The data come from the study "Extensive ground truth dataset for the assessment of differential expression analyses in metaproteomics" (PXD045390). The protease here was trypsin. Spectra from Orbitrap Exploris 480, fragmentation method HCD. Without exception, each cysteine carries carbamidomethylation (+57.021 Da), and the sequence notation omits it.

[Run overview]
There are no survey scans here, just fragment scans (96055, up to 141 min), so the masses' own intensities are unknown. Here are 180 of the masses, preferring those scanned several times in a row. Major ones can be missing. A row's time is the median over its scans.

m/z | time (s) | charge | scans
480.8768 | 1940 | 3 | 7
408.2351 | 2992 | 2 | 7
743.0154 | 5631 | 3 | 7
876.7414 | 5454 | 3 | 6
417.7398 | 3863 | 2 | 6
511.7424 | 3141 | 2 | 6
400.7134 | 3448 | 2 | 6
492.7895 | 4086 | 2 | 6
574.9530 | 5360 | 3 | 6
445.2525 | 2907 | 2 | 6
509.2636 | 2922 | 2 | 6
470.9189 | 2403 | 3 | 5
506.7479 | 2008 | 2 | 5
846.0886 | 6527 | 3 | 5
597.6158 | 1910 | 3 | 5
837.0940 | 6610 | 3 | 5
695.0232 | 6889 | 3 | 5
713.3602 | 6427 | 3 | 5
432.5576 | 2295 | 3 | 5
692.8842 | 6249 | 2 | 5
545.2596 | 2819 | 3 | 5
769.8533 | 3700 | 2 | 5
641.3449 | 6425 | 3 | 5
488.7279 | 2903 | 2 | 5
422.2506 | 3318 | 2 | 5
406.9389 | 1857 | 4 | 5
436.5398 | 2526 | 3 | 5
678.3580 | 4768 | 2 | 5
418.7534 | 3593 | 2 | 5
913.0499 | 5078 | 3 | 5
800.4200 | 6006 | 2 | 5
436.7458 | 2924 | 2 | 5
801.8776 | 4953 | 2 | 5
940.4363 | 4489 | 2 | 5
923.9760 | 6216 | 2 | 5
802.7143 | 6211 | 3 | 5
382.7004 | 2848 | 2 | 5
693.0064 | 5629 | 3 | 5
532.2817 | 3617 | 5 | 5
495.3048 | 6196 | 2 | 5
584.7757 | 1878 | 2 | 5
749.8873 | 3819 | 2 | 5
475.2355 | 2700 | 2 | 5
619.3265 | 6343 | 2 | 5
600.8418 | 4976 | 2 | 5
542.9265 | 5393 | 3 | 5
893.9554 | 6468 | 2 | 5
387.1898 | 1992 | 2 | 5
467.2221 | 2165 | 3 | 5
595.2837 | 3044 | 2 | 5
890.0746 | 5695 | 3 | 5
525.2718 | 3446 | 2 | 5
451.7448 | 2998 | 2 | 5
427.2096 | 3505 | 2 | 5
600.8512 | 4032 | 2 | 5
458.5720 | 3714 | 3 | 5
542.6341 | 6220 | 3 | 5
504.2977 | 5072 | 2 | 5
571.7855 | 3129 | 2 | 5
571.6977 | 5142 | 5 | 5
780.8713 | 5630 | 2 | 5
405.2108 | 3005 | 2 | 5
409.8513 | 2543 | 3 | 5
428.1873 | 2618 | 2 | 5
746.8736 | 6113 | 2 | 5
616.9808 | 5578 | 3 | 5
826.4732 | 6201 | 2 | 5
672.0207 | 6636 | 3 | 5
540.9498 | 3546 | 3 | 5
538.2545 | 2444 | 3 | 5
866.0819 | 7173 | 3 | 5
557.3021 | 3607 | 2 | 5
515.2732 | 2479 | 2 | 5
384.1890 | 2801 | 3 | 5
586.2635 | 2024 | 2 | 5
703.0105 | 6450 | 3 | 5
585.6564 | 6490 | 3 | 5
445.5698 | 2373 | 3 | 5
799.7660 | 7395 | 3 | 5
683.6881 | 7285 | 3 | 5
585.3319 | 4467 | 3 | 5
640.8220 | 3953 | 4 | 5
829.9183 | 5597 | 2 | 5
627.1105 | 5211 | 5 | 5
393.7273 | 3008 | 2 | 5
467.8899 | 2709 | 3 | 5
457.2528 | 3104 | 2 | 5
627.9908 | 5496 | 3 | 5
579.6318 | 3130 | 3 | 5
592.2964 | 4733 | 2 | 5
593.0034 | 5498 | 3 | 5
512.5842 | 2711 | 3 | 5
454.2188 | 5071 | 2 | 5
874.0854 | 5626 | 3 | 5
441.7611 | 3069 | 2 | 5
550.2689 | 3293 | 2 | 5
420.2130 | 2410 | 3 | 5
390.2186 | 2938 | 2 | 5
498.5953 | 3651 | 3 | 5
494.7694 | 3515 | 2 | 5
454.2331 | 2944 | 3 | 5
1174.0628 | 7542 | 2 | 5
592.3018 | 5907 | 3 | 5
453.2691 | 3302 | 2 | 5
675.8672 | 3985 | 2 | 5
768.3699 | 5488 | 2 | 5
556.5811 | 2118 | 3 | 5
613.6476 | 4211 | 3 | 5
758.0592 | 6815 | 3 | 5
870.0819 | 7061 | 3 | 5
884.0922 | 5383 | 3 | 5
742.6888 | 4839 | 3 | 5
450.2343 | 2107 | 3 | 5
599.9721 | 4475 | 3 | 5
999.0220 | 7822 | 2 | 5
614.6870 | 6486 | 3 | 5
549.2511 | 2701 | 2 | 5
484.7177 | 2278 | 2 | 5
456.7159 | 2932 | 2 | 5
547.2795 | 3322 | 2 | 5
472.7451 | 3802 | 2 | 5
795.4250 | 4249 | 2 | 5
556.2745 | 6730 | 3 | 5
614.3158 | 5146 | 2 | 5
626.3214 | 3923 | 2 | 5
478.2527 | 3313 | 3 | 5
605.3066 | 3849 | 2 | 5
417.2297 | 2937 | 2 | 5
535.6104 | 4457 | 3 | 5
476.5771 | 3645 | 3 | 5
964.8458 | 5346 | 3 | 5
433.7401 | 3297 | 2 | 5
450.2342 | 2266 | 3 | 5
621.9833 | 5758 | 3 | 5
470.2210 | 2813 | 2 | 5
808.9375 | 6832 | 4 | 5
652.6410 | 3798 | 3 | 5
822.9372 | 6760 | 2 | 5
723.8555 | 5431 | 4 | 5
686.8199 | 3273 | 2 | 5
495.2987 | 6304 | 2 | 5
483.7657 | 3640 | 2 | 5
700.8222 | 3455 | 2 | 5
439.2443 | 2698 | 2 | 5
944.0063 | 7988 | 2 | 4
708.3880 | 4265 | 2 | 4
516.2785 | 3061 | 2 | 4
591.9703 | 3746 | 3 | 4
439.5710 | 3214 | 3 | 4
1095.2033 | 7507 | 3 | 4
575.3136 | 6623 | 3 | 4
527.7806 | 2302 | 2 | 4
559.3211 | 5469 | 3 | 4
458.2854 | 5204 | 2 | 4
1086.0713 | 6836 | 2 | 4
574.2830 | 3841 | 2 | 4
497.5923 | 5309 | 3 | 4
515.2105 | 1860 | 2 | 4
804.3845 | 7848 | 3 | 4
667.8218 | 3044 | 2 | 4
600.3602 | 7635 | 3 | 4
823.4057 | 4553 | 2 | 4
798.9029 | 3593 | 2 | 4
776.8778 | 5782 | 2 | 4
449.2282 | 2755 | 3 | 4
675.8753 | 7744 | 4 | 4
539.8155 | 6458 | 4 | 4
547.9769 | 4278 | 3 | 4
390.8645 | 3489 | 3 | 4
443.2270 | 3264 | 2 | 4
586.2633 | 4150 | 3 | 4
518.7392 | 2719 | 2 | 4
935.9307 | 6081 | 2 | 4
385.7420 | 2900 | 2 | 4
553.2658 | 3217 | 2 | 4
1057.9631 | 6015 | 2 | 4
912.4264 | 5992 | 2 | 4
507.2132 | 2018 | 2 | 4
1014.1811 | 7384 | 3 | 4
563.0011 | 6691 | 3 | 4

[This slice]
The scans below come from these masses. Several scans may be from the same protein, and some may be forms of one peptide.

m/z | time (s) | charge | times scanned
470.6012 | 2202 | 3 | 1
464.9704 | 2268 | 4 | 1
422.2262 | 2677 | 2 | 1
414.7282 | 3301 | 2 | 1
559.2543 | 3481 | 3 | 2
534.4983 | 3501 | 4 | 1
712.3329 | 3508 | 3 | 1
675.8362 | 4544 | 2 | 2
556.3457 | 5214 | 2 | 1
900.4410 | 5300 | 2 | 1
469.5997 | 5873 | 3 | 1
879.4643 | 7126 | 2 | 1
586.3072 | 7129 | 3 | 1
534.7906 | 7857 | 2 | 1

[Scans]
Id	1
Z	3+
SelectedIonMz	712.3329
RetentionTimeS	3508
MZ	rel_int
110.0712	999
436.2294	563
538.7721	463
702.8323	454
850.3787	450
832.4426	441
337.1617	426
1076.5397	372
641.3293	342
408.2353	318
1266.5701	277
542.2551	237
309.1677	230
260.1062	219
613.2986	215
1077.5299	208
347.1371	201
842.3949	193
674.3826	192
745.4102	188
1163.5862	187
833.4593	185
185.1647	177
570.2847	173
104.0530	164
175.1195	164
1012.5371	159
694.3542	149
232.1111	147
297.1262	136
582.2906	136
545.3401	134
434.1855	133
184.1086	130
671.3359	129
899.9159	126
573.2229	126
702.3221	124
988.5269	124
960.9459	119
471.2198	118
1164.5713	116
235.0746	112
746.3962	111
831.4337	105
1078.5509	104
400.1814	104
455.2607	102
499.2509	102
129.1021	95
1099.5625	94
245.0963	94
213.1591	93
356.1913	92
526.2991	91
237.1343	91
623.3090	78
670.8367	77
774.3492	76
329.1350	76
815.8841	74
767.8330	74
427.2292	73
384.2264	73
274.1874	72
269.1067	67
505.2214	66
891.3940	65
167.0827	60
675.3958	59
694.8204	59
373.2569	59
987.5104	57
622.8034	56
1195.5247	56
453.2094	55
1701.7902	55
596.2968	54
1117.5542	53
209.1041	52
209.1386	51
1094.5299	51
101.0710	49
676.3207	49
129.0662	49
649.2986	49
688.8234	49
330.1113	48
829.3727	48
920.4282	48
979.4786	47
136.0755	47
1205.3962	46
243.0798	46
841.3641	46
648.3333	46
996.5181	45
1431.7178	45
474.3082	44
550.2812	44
Candidate: GAAHVPNEDAERNPATAHMF (good, 90%)
From: Protease HtpX homolog (htpX, Q1MA32, Rhizobium johnstonii)
Identified fragments:
101.0710	a(2)
104.0530	immonium M
110.0712	immonium H
129.0662	b(2)
297.1262	y(2)
309.1677	a(4)
337.1617	b(4)
408.2353	a(5)
434.1855	y(3)
436.2294	b(5)
505.2214	y(4)
622.8034	y(11)²⁺
623.3090	y(11)²⁺+i
815.8841	b(16)²⁺
841.3641	y(15)-H2O²⁺
842.3949	b(17)-H2O²⁺
850.3787	y(15)²⁺
891.3940	b(9)
899.9159	y(16)²⁺
1701.7902	b(17)

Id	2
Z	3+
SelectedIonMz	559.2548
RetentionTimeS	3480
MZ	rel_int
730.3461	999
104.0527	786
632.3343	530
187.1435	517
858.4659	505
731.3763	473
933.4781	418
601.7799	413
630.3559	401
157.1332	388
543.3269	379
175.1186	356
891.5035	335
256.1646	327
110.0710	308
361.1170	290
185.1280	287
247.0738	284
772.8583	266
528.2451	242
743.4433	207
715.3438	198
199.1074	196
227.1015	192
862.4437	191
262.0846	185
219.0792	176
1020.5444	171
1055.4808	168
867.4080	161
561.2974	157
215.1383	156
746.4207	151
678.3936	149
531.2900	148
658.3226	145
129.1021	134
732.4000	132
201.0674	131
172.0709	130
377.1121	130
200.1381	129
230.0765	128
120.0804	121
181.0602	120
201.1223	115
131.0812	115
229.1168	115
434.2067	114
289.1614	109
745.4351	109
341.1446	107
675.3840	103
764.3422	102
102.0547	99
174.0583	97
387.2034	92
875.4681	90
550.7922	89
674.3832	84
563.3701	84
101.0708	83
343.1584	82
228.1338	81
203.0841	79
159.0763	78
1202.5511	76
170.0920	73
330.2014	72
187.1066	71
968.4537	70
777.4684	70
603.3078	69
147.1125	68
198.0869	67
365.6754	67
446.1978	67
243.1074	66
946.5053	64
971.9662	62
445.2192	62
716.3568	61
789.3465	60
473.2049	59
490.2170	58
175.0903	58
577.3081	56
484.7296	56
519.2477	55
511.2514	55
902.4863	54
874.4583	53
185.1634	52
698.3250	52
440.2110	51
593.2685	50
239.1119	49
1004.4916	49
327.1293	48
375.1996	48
Candidate: MDNLFSTHPNTENR (firm, 99%)
From: Protease HtpX homolog (htpX, Q1MA32, Rhizobium johnstonii)
Identified fragments:
102.0547	immonium E
104.0527	immonium M
110.0710	immonium H
120.0804	immonium F
175.1186	y(1)
219.0792	a(2)
247.0738	b(2)
289.1614	y(2)
343.1584	int(DNL)
361.1170	b(3)
365.6754	y(6)²⁺
375.1996	int(NLF)
434.2067	y(7)²⁺
484.7296	y(8)²⁺
519.2477	y(4)
528.2451	y(9)²⁺
593.2685	y(10)-NH3²⁺
601.7799	y(10)²⁺
658.3226	y(11)²⁺
715.3438	y(12)²⁺
730.3461	y(6)
764.3422	y(13)-NH3²⁺
772.8583	y(13)²⁺
867.4080	y(7)
968.4537	y(8)
1055.4808	y(9)
1202.5511	y(10)
Probably mixed in: AIAMVTSTPAR/2 at m/z 559.31, with b(2) 185.1280, b(3) 256.1646, b(4) 387.2034, y(5) 531.2900, y(6) 632.3343, y(8) 862.4437, y(9) 933.4781

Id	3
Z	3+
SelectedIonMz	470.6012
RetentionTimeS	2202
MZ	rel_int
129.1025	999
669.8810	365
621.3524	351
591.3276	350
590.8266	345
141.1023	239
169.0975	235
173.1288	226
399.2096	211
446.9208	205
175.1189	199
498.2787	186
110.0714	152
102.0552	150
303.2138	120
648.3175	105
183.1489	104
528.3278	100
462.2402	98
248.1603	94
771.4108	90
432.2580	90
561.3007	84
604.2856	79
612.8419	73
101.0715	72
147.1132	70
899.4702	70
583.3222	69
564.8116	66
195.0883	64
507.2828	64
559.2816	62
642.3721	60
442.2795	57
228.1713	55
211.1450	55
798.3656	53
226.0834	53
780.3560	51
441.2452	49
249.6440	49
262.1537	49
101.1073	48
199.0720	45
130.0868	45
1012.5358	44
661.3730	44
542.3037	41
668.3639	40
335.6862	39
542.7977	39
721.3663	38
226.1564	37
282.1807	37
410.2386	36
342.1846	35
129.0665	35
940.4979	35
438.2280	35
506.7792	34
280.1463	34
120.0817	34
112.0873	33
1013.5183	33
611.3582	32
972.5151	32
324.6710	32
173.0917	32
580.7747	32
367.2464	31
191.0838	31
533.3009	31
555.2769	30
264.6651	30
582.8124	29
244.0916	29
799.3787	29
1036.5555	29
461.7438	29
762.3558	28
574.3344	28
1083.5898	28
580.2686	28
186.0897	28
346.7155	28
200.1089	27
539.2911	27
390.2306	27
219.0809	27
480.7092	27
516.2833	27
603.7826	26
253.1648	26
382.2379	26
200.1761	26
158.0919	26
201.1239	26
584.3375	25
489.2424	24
Candidate: APLRPLNSEEKR (firm, 99%)
From: Dihydrodipicolinate synthase (pRL120528, Q1M3T7, Rhizobium johnstonii)
Identified fragments:
101.1073	immonium K
102.0552	immonium E
112.0873	immonium R-NH3
141.1023	a(2)
158.0919	y(1)-NH3
169.0975	b(2)
175.1189	y(1)
282.1807	b(3)
303.2138	y(2)
324.6710	y(5)²⁺
367.2464	int(PLR)
432.2580	y(3)
438.2280	y(7)²⁺
446.9208	y(11)³⁺
561.3007	y(4)
564.8116	y(9)²⁺
612.8419	y(10)-NH3²⁺
621.3524	y(10)²⁺
661.3730	y(11)-NH3²⁺
669.8810	y(11)²⁺
972.5151	y(8)

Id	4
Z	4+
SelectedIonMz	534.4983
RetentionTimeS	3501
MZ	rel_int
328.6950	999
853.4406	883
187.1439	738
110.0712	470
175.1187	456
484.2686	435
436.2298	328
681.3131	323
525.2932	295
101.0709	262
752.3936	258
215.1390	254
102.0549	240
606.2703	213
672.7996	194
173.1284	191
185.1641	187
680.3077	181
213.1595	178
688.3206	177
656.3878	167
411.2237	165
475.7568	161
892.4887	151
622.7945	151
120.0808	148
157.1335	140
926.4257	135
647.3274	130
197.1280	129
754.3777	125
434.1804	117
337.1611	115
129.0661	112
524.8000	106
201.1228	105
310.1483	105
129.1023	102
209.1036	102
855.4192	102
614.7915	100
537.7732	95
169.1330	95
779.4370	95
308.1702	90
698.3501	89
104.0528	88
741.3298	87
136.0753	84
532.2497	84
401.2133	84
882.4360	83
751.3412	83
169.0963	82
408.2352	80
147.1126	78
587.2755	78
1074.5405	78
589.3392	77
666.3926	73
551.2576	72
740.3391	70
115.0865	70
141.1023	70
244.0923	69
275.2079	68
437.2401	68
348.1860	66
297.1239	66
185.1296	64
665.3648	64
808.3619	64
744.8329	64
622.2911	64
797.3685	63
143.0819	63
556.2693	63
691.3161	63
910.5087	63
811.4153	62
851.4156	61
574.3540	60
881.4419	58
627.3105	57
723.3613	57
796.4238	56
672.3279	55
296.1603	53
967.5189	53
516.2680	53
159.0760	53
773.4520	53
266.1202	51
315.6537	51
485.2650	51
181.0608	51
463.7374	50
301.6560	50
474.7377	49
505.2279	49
Same neutral mass as scan 1, in a different charge state and at about the same time. Recurring here: scan 1's b(2), b(4), b(5), y(2), y(3), y(4) and y(11)²⁺.
Candidate: GAAHVPNEDAERNPATAHMF (firm, 99%)
From: Protease HtpX homolog (htpX, Q1MA32, Rhizobium johnstonii)
Identified fragments:
101.0709	a(2)
102.0549	immonium E
104.0528	immonium M
110.0712	immonium H
120.0808	immonium F
129.0661	b(2)
297.1239	y(2)
308.1702	int(AHV)
310.1483	int(TAH)
315.6537	b(7)-NH3²⁺
337.1611	b(4)
408.2352	a(5)
434.1804	y(3)
436.2298	b(5)
505.2279	y(4)
587.2755	y(10)²⁺
606.2703	y(5)
622.7945	y(11)²⁺
647.3274	b(7)
672.7996	b(13)-NH3²⁺
680.3077	y(12)²⁺
681.3131	b(13)²⁺
744.8329	y(13)²⁺

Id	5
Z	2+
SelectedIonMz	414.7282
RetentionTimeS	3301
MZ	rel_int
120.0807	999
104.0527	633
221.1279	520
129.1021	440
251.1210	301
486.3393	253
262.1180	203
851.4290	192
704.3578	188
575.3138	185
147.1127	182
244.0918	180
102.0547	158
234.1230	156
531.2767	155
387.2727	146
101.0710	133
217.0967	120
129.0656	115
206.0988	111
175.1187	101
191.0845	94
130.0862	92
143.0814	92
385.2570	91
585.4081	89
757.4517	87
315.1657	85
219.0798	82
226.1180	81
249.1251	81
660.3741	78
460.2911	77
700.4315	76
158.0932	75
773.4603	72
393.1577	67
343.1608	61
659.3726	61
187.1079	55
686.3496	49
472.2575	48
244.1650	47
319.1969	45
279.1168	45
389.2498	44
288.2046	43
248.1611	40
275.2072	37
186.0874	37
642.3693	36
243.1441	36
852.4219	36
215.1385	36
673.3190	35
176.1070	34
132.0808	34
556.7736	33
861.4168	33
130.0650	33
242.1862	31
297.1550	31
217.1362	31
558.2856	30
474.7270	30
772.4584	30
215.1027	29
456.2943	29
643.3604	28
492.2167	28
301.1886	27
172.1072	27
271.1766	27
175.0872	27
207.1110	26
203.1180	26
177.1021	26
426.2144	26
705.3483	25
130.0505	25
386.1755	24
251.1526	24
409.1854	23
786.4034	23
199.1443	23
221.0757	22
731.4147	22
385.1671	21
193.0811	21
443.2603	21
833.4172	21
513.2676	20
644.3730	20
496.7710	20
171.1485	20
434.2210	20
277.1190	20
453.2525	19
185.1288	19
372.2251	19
Candidate: NAGLPMPK as its M+1 isotope (tentative, 45%); or none of these (tentative, 55%)
From: Protease HtpX homolog (htpX, Q1MA32, Rhizobium johnstonii), if the peptide is right
Identified fragments:
104.0527	immonium M
129.1021	y(1)-H2O
130.0862	y(1)-NH3
147.1127	y(1)
158.0932	a(2)
186.0874	b(2)
244.1650	y(2)
453.2525	b(5)
472.2575	y(4)
642.3693	y(6)

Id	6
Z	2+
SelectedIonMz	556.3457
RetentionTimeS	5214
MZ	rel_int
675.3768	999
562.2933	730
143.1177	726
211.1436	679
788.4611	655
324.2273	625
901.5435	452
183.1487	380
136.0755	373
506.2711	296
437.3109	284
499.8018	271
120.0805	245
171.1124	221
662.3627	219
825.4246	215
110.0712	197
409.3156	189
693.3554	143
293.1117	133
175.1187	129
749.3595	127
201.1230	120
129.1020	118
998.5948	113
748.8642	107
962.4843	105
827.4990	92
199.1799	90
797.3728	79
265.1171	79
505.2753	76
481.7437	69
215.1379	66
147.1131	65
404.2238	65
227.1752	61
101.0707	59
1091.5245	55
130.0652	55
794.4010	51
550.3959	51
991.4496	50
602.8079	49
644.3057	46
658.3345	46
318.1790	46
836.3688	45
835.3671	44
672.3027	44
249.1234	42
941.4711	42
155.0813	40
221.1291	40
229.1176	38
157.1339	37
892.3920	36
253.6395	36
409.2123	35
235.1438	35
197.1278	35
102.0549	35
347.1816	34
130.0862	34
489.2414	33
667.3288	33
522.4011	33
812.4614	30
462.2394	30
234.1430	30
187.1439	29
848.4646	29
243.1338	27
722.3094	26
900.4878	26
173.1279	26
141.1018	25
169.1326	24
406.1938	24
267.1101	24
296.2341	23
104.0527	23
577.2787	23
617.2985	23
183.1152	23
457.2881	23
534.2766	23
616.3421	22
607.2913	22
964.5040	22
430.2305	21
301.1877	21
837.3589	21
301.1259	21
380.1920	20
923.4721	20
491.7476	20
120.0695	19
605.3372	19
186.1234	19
Candidate: LPLIIGTGATR (firm, 99%)
From: Dihydrodipicolinate synthase (pRL120528, Q1M3T7, Rhizobium johnstonii)
Identified fragments:
143.1177	int(IG-CO)
171.1124	int(IG)
175.1187	y(1)
183.1487	a(2)
199.1799	int(LI-CO)
211.1436	b(2)
227.1752	int(LI)
296.2341	a(3)
324.2273	b(3)
404.2238	y(4)
409.3156	a(4)
437.3109	b(4)
499.8018	y(10)²⁺
505.2753	y(5)
522.4011	a(5)
550.3959	b(5)
562.2933	y(6)
675.3768	y(7)
788.4611	y(8)
901.5435	y(9)
998.5948	y(10)

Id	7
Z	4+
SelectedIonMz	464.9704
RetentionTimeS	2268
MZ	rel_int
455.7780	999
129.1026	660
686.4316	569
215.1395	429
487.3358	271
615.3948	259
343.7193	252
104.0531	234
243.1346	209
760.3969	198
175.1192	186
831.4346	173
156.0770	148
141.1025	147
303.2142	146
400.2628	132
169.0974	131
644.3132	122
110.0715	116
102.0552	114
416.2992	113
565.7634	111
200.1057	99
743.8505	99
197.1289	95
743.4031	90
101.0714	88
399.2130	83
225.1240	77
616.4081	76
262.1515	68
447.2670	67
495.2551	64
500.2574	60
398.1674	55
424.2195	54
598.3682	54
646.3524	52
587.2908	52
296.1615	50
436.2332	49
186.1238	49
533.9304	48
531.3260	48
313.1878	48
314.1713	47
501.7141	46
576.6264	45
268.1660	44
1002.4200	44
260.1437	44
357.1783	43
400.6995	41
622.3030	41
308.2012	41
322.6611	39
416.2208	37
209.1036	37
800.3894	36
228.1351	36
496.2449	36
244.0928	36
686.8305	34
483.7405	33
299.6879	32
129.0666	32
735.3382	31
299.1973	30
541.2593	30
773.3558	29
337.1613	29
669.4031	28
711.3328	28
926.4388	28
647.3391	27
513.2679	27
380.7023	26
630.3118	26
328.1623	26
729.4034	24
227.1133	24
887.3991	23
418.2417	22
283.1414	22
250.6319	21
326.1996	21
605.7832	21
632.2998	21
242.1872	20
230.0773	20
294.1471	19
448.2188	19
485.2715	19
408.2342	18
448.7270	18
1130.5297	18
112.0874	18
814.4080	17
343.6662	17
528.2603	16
Relative to scan 4, this peptide measures about 278.11 Da lighter. Shared peaks include scan 4's b(2), b(4) and b(5). Moved by the same mass, divided by the ion's charge: that scan's y(4) to 227.1133 (y(2) here), y(5) to 328.1623 (y(3) here), y(10)²⁺ to 448.2188 (y(8)²⁺ here), y(11)²⁺ to 483.7405 (y(9)²⁺ here), y(12)²⁺ to 541.2593 (y(10)²⁺ here).
Candidate: GAAHVPNEDAERNPATAH (good, 90%)
From: Protease HtpX homolog (htpX, Q1MA32, Rhizobium johnstonii)
Identified fragments:
101.0714	a(2)
102.0552	immonium E
110.0715	immonium H
112.0874	immonium R-NH3
129.0666	b(2)
156.0770	y(1)
200.1057	b(3)
209.1036	y(2)-H2O
227.1133	y(2)
328.1623	y(3)
337.1613	b(4)
408.2342	a(5)
436.2332	b(5)
448.2188	y(8)²⁺
483.7405	y(9)²⁺
496.2449	y(5)
541.2593	y(10)²⁺
605.7832	y(11)²⁺
630.3118	b(7)-NH3
711.3328	y(13)²⁺

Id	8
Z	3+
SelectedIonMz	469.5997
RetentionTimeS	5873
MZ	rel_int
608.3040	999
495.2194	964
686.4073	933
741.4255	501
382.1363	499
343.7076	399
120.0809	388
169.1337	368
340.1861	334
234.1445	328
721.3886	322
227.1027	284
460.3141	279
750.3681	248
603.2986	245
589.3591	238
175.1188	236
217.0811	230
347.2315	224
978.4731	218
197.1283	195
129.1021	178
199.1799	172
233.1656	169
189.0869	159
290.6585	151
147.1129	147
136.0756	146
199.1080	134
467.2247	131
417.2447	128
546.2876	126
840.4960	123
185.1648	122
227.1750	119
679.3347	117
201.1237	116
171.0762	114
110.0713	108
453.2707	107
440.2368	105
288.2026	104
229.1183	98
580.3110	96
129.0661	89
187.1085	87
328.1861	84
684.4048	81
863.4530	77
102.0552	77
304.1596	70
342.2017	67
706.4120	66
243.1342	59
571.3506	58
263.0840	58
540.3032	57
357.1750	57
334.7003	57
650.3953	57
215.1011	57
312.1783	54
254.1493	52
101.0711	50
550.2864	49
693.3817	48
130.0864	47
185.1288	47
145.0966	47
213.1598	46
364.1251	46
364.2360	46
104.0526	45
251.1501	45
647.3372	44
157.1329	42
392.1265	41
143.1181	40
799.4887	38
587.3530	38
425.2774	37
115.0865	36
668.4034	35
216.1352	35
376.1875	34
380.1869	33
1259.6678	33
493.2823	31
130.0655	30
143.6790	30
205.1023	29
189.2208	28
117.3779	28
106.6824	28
Candidate: no confident match

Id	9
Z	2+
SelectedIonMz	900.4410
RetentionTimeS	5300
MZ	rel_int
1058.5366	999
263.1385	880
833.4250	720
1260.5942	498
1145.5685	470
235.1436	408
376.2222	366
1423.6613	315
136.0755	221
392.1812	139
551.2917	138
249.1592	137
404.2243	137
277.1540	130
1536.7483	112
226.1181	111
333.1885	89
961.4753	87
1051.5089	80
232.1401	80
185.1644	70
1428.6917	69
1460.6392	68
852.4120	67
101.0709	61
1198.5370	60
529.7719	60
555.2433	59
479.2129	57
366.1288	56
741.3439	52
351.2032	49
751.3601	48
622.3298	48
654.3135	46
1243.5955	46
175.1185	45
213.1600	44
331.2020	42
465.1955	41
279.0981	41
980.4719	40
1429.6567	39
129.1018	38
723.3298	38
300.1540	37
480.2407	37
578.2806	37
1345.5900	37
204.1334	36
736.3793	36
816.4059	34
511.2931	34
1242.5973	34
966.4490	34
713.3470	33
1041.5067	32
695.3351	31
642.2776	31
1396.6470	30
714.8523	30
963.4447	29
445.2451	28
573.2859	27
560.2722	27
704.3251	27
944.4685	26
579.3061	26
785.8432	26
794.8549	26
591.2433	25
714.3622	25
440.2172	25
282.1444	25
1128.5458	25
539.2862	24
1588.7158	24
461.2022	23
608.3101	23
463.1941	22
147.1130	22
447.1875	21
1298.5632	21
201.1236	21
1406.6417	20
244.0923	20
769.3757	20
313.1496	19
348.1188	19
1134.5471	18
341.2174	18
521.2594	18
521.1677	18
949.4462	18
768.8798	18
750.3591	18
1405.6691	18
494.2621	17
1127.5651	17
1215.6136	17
Candidate: VYLYDSPQPNAFATGR as its M+1 isotope (firm, 99%)
From: Protease HtpX homolog (htpX, Q1MA32, Rhizobium johnstonii)
Identified fragments:
101.0709	immonium Q
136.0755	immonium Y
175.1185	y(1)
226.1181	int(PQ)
232.1401	y(2)
235.1436	a(2)
249.1592	int(YL-CO)
263.1385	b(2)
277.1540	int(YL)
279.0981	int(YD)
313.1496	int(SPQ)
333.1885	y(3)
348.1188	int(YDS-H2O)
366.1288	int(YDS)
376.2222	b(3)
392.1812	int(LYD)
404.2243	y(4)
440.2172	int(YLY)
479.2129	int(LYDS)
511.2931	a(4)
521.2594	y(10)-NH3²⁺
529.7719	y(10)²⁺
539.2862	b(4)
551.2917	y(5)
555.2433	int(YLYD)
573.2859	y(11)²⁺
622.3298	y(6)
654.3135	b(5)
713.3470	a(6)
723.3298	b(6)-H2O
736.3793	y(7)
741.3439	b(6)
768.8798	y(14)²⁺
769.3757	y(14)²⁺+i
816.4059	y(8)-NH3
833.4250	y(8)
961.4753	y(9)
966.4490	b(8)
1041.5067	y(10)-NH3
1058.5366	y(10)
1127.5651	y(11)-H2O
1128.5458	y(11)-NH3
1145.5685	y(11)
1260.5942	y(12)
1406.6417	y(13)-NH3
1423.6613	y(13)
1536.7483	y(14)

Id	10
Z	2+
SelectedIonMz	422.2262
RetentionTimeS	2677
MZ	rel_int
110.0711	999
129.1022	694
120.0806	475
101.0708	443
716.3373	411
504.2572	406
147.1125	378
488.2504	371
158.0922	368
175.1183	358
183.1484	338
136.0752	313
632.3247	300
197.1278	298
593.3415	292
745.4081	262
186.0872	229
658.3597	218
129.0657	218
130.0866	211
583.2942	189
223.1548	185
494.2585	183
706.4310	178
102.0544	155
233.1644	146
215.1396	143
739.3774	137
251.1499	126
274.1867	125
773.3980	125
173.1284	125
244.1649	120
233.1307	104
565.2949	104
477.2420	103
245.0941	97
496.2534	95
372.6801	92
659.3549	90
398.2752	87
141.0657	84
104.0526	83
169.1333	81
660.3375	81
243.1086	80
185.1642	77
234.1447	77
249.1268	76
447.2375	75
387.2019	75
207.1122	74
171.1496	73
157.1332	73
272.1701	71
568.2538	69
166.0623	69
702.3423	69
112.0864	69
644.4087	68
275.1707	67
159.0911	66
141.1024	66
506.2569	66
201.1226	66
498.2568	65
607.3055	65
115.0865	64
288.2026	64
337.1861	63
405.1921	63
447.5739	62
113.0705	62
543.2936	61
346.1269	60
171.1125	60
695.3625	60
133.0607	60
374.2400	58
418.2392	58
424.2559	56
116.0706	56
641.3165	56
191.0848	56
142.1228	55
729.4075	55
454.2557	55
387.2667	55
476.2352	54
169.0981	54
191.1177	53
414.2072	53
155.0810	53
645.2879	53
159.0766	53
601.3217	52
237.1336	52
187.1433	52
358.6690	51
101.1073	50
Candidate: NAGLPM(ox)PK (good, 90%)
From: Protease HtpX homolog (htpX, Q1MA32, Rhizobium johnstonii)
Identified fragments:
101.1073	immonium K
104.0526	immonium M
129.1022	y(1)-H2O
130.0866	y(1)-NH3
147.1125	y(1)
158.0922	a(2)
186.0872	b(2)
243.1086	b(3)
244.1649	y(2)
424.2559	y(4)-CH4SO
488.2504	y(4)
658.3597	y(6)

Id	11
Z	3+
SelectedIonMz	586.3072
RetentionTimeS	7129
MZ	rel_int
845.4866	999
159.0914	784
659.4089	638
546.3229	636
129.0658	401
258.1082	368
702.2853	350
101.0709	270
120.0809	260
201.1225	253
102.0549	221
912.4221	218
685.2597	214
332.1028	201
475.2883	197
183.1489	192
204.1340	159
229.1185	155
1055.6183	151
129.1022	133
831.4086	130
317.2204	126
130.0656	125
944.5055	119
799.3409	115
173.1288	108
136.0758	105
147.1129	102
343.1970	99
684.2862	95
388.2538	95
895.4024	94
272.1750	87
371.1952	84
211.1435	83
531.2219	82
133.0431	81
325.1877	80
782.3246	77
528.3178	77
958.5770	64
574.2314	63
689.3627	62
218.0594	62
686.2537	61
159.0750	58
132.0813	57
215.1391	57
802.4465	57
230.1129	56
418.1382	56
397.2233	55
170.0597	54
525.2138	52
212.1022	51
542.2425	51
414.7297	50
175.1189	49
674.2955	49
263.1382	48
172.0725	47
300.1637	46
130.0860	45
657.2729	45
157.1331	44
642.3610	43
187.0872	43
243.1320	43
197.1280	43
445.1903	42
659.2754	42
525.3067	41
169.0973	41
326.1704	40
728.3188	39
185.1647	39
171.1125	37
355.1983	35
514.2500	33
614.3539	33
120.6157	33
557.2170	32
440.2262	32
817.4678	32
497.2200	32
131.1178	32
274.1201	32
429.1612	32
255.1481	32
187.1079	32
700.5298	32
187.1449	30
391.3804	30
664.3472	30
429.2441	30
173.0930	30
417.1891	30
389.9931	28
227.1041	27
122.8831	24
Candidate: GAEICGNPLWLASALGK (firm, 99%)
From: Protease HtpX homolog (htpX, Q1MA32, Rhizobium johnstonii)
Identified fragments:
101.0709	a(2)
102.0549	immonium E
129.0658	b(2)
129.1022	y(1)-H2O
130.0860	y(1)-NH3
133.0431	immonium C(cam)
147.1129	y(1)
159.0750	int(AS)
159.0914	immonium W
171.1125	int(LG)
172.0725	int(GN)
183.1489	int(PL-CO)
187.1079	y(2)-NH3
204.1340	y(2)
211.1435	int(PL)
212.1022	int(NP)
215.1391	int(EI-CO)
218.0594	int(CG)
230.1129	a(3)
243.1320	int(EI)
258.1082	b(3)
274.1201	int(IC)
317.2204	y(3)
325.1877	int(NPL)
332.1028	int(CGN)
343.1970	a(4)
371.1952	b(4)
388.2538	y(4)
397.2233	int(PLW)
414.7297	y(8)-NH3²⁺
475.2883	y(5)
528.3178	y(10)²⁺
531.2219	b(5)
546.3229	y(6)
659.4089	y(7)
674.2955	a(7)
685.2597	b(7)-NH3
702.2853	b(7)
799.3409	b(8)
845.4866	y(8)
895.4024	b(9)-NH3
912.4221	b(9)
958.5770	y(9)
1055.6183	y(10)

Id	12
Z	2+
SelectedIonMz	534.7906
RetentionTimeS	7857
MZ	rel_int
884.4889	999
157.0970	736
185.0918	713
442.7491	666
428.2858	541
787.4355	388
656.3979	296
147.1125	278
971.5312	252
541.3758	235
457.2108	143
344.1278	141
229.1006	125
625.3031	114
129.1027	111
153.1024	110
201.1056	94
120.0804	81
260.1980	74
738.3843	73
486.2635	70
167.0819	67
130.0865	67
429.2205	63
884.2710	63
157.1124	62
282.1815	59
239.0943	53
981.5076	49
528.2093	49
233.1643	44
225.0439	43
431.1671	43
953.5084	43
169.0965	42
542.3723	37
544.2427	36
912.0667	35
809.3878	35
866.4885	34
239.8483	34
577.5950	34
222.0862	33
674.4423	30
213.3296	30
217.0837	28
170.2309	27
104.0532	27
Candidate: none found

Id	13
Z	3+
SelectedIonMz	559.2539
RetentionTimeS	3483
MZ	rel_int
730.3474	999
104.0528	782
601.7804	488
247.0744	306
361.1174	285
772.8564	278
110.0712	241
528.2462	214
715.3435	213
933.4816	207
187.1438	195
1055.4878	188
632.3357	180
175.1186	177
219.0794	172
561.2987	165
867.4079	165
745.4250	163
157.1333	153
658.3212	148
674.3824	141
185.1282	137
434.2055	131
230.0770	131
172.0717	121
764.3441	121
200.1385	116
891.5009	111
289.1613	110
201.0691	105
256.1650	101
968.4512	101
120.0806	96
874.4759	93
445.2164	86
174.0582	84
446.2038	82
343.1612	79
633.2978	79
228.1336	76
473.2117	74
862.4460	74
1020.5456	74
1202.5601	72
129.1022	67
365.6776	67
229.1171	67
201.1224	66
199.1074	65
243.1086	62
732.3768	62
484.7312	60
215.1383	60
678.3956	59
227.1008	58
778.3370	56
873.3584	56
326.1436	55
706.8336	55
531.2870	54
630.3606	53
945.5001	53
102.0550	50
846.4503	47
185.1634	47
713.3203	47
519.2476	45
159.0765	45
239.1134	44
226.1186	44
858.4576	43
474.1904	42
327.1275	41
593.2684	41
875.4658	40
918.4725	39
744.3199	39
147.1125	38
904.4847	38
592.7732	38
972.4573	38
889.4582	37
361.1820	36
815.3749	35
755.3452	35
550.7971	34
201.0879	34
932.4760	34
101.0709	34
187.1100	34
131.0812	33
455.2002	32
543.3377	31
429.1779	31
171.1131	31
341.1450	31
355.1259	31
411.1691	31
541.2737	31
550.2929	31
Same precursor as scan 2 and at about the same time. The peaks in common include that scan's y(8)²⁺, y(9), y(9)²⁺, y(10), y(10)²⁺, y(11)²⁺, y(12)²⁺ and y(13)²⁺.
Candidate: MDNLFSTHPNTENR (firm, 99%)
From: Protease HtpX homolog (htpX, Q1MA32, Rhizobium johnstonii)
Identified fragments:
102.0550	immonium E
104.0528	immonium M
110.0712	immonium H
120.0806	immonium F
175.1186	y(1)
200.1385	int(NL-CO)
219.0794	a(2)
228.1336	int(NL)
230.0770	int(DN)
239.1134	int(TH)
247.0744	b(2)
289.1613	y(2)
326.1436	int(STH)
343.1612	int(DNL)
361.1174	b(3)
365.6776	y(6)²⁺
434.2055	y(7)²⁺
473.2117	int(FSTH)
484.7312	y(8)²⁺
519.2476	y(4)
528.2462	y(9)²⁺
592.7732	y(10)-H2O²⁺
593.2684	y(10)-NH3²⁺
601.7804	y(10)²⁺
633.2978	y(5)
658.3212	y(11)²⁺
706.8336	y(12)-NH3²⁺
713.3203	y(6)-NH3
715.3435	y(12)²⁺
730.3474	y(6)
764.3441	y(13)-NH3²⁺
772.8564	y(13)²⁺
867.4079	y(7)
968.4512	y(8)
1055.4878	y(9)
1202.5601	y(10)
Probably mixed in: GNAEALSLADR/2 at m/z 558.79, with b(2) 172.0717, b(3) 243.1086, y(3) 361.1820, y(5) 561.2987, y(6) 674.3824, y(9) 945.5001

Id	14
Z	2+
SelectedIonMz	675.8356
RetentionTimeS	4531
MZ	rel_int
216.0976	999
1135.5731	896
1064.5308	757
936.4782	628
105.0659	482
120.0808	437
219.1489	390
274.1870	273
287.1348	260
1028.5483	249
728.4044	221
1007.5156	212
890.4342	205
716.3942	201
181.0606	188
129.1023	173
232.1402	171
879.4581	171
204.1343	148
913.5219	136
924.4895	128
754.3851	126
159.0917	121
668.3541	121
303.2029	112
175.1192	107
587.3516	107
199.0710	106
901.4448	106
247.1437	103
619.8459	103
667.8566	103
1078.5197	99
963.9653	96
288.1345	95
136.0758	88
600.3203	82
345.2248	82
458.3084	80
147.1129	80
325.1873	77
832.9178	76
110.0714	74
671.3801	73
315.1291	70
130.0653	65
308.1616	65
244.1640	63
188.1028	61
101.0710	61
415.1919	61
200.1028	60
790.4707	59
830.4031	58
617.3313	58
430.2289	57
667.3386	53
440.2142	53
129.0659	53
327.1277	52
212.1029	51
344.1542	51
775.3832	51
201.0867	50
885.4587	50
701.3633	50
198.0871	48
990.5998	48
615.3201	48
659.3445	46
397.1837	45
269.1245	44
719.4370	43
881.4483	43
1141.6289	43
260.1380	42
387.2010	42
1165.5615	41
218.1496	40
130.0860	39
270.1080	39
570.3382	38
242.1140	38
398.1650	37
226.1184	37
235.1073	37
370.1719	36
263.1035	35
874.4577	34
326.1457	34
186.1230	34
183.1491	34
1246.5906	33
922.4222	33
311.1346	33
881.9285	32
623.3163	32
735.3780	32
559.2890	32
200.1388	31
Candidate: SQAGAGYEELLGR (firm, 99%)
From: Transmembrane protein (RL3701, Q1MCZ0, Rhizobium johnstonii)
Identified fragments:
101.0710	immonium Q
129.0659	int(AG)
136.0758	immonium Y
175.1192	y(1)
188.1028	a(2)
198.0871	b(2)-H2O
199.0710	b(2)-NH3
200.1028	int(QA)
216.0976	b(2)
232.1402	y(2)
269.1245	b(3)-H2O
270.1080	b(3)-NH3
287.1348	b(3)
326.1457	b(4)-H2O
327.1277	b(4)-NH3
344.1542	b(4)
345.2248	y(3)
387.2010	a(5)
397.1837	b(5)-H2O
398.1650	b(5)-NH3
415.1919	b(5)
458.3084	y(4)
559.2890	y(11)-H2O²⁺
587.3516	y(5)
623.3163	y(12)-H2O²⁺
716.3942	y(6)
879.4581	y(7)
936.4782	y(8)
1007.5156	y(9)
1064.5308	y(10)
1135.5731	y(11)
Probably mixed in: WTYAETPQMPK/2 at m/z 676.32, with y(1) 147.1129, y(2) 244.1640, b(2) 288.1345, y(5) 600.3203, y(6) 701.3633, y(7) 830.4031, y(8) 901.4448, y(10) 1165.5615

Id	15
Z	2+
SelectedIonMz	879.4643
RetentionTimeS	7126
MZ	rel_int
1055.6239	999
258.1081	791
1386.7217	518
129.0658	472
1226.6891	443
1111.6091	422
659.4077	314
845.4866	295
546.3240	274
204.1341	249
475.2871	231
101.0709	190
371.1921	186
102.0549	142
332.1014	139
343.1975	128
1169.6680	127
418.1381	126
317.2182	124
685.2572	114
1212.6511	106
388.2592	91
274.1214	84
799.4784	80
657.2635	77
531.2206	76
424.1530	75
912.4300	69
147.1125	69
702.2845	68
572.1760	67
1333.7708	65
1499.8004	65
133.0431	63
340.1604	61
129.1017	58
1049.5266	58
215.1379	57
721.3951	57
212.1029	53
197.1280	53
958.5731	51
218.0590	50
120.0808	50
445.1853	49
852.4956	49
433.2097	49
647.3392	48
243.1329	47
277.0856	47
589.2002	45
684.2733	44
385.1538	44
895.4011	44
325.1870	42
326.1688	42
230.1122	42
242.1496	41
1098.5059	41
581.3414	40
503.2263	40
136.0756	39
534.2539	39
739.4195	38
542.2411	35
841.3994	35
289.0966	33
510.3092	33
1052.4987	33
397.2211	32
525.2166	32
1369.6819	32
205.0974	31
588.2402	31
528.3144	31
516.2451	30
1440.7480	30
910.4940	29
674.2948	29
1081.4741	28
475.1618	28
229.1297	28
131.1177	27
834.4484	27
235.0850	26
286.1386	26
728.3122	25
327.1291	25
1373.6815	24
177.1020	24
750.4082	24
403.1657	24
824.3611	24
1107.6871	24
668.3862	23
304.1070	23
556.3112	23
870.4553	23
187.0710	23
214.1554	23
Candidate: GAEICGNPLWLASALGK as its M+1 isotope (firm, 99%)
From: Protease HtpX homolog (htpX, Q1MA32, Rhizobium johnstonii)
Identified fragments:
101.0709	a(2)
102.0549	immonium E
129.0658	b(2)
129.1017	y(1)-H2O
133.0431	immonium C(cam)
147.1125	y(1)
204.1341	y(2)
212.1029	int(NP)
215.1379	int(EI-CO)
218.0590	int(CG)
230.1122	a(3)
242.1496	int(ALG)
243.1329	int(EI)
258.1081	b(3)
274.1214	int(IC)
317.2182	y(3)
325.1870	int(NPL)
332.1014	int(CGN)
343.1975	a(4)
371.1921	b(4)
385.1538	int(EIC-H2O)
388.2592	y(4)
397.2211	int(PLW)
403.1657	int(EIC)
445.1853	int(ICGN)
475.2871	y(5)
503.2263	a(5)
510.3092	int(PLWL)
528.3144	y(10)²⁺
531.2206	b(5)
546.3240	y(6)
581.3414	int(PLWLA)
588.2402	b(6)
659.4077	y(7)
674.2948	a(7)
684.2733	b(7)-H2O
685.2572	b(7)-NH3
702.2845	b(7)
750.4082	y(14)²⁺
845.4866	y(8)
895.4011	b(9)-NH3
912.4300	b(9)
958.5731	y(9)
1055.6239	y(10)
1081.4741	b(10)-NH3
1098.5059	b(10)
1169.6680	y(11)
1226.6891	y(12)
1386.7217	y(13)
1499.8004	y(14)

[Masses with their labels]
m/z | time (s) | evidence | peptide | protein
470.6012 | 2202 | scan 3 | APLRPLNSEEKR | Dihydrodipicolinate synthase (Q1M3T7)
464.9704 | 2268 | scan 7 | GAAHVPNEDAERNPATAH | htpX
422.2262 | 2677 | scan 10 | NAGLPM(ox)PK | htpX
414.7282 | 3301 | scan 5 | NAGLPMPK as its M+1 isotope (only a guess) | htpX, if the peptide is right
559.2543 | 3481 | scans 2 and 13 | MDNLFSTHPNTENR | htpX
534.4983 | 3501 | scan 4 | GAAHVPNEDAERNPATAHMF | htpX
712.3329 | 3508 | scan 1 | GAAHVPNEDAERNPATAHMF | htpX
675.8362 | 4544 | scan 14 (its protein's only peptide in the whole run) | SQAGAGYEELLGR | Transmembrane protein (Q1MCZ0) (rests on one peptide)
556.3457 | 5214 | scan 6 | LPLIIGTGATR | Dihydrodipicolinate synthase (Q1M3T7)
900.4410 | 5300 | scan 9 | VYLYDSPQPNAFATGR as its M+1 isotope | htpX
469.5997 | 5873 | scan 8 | unassigned | -
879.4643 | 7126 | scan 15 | GAEICGNPLWLASALGK as its M+1 isotope | htpX
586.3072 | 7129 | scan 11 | GAEICGNPLWLASALGK | htpX
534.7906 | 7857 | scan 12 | unassigned | -

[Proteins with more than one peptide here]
- Scans 1, 2, 4, 7, 9, 10, 11, 13 and 15: 6 peptides of Protease HtpX homolog (htpX, Q1MA32, Rhizobium johnstonii). These scans cover residues 79-102, 209-225, 229-248 and 258-271 of its 320 residues. Scan 5 may belong here too.
- Scans 3 and 6: 2 peptides of Dihydrodipicolinate synthase (pRL120528, Q1M3T7, Rhizobium johnstonii). These scans cover residues 72-82 and 269-280 of its 303 residues.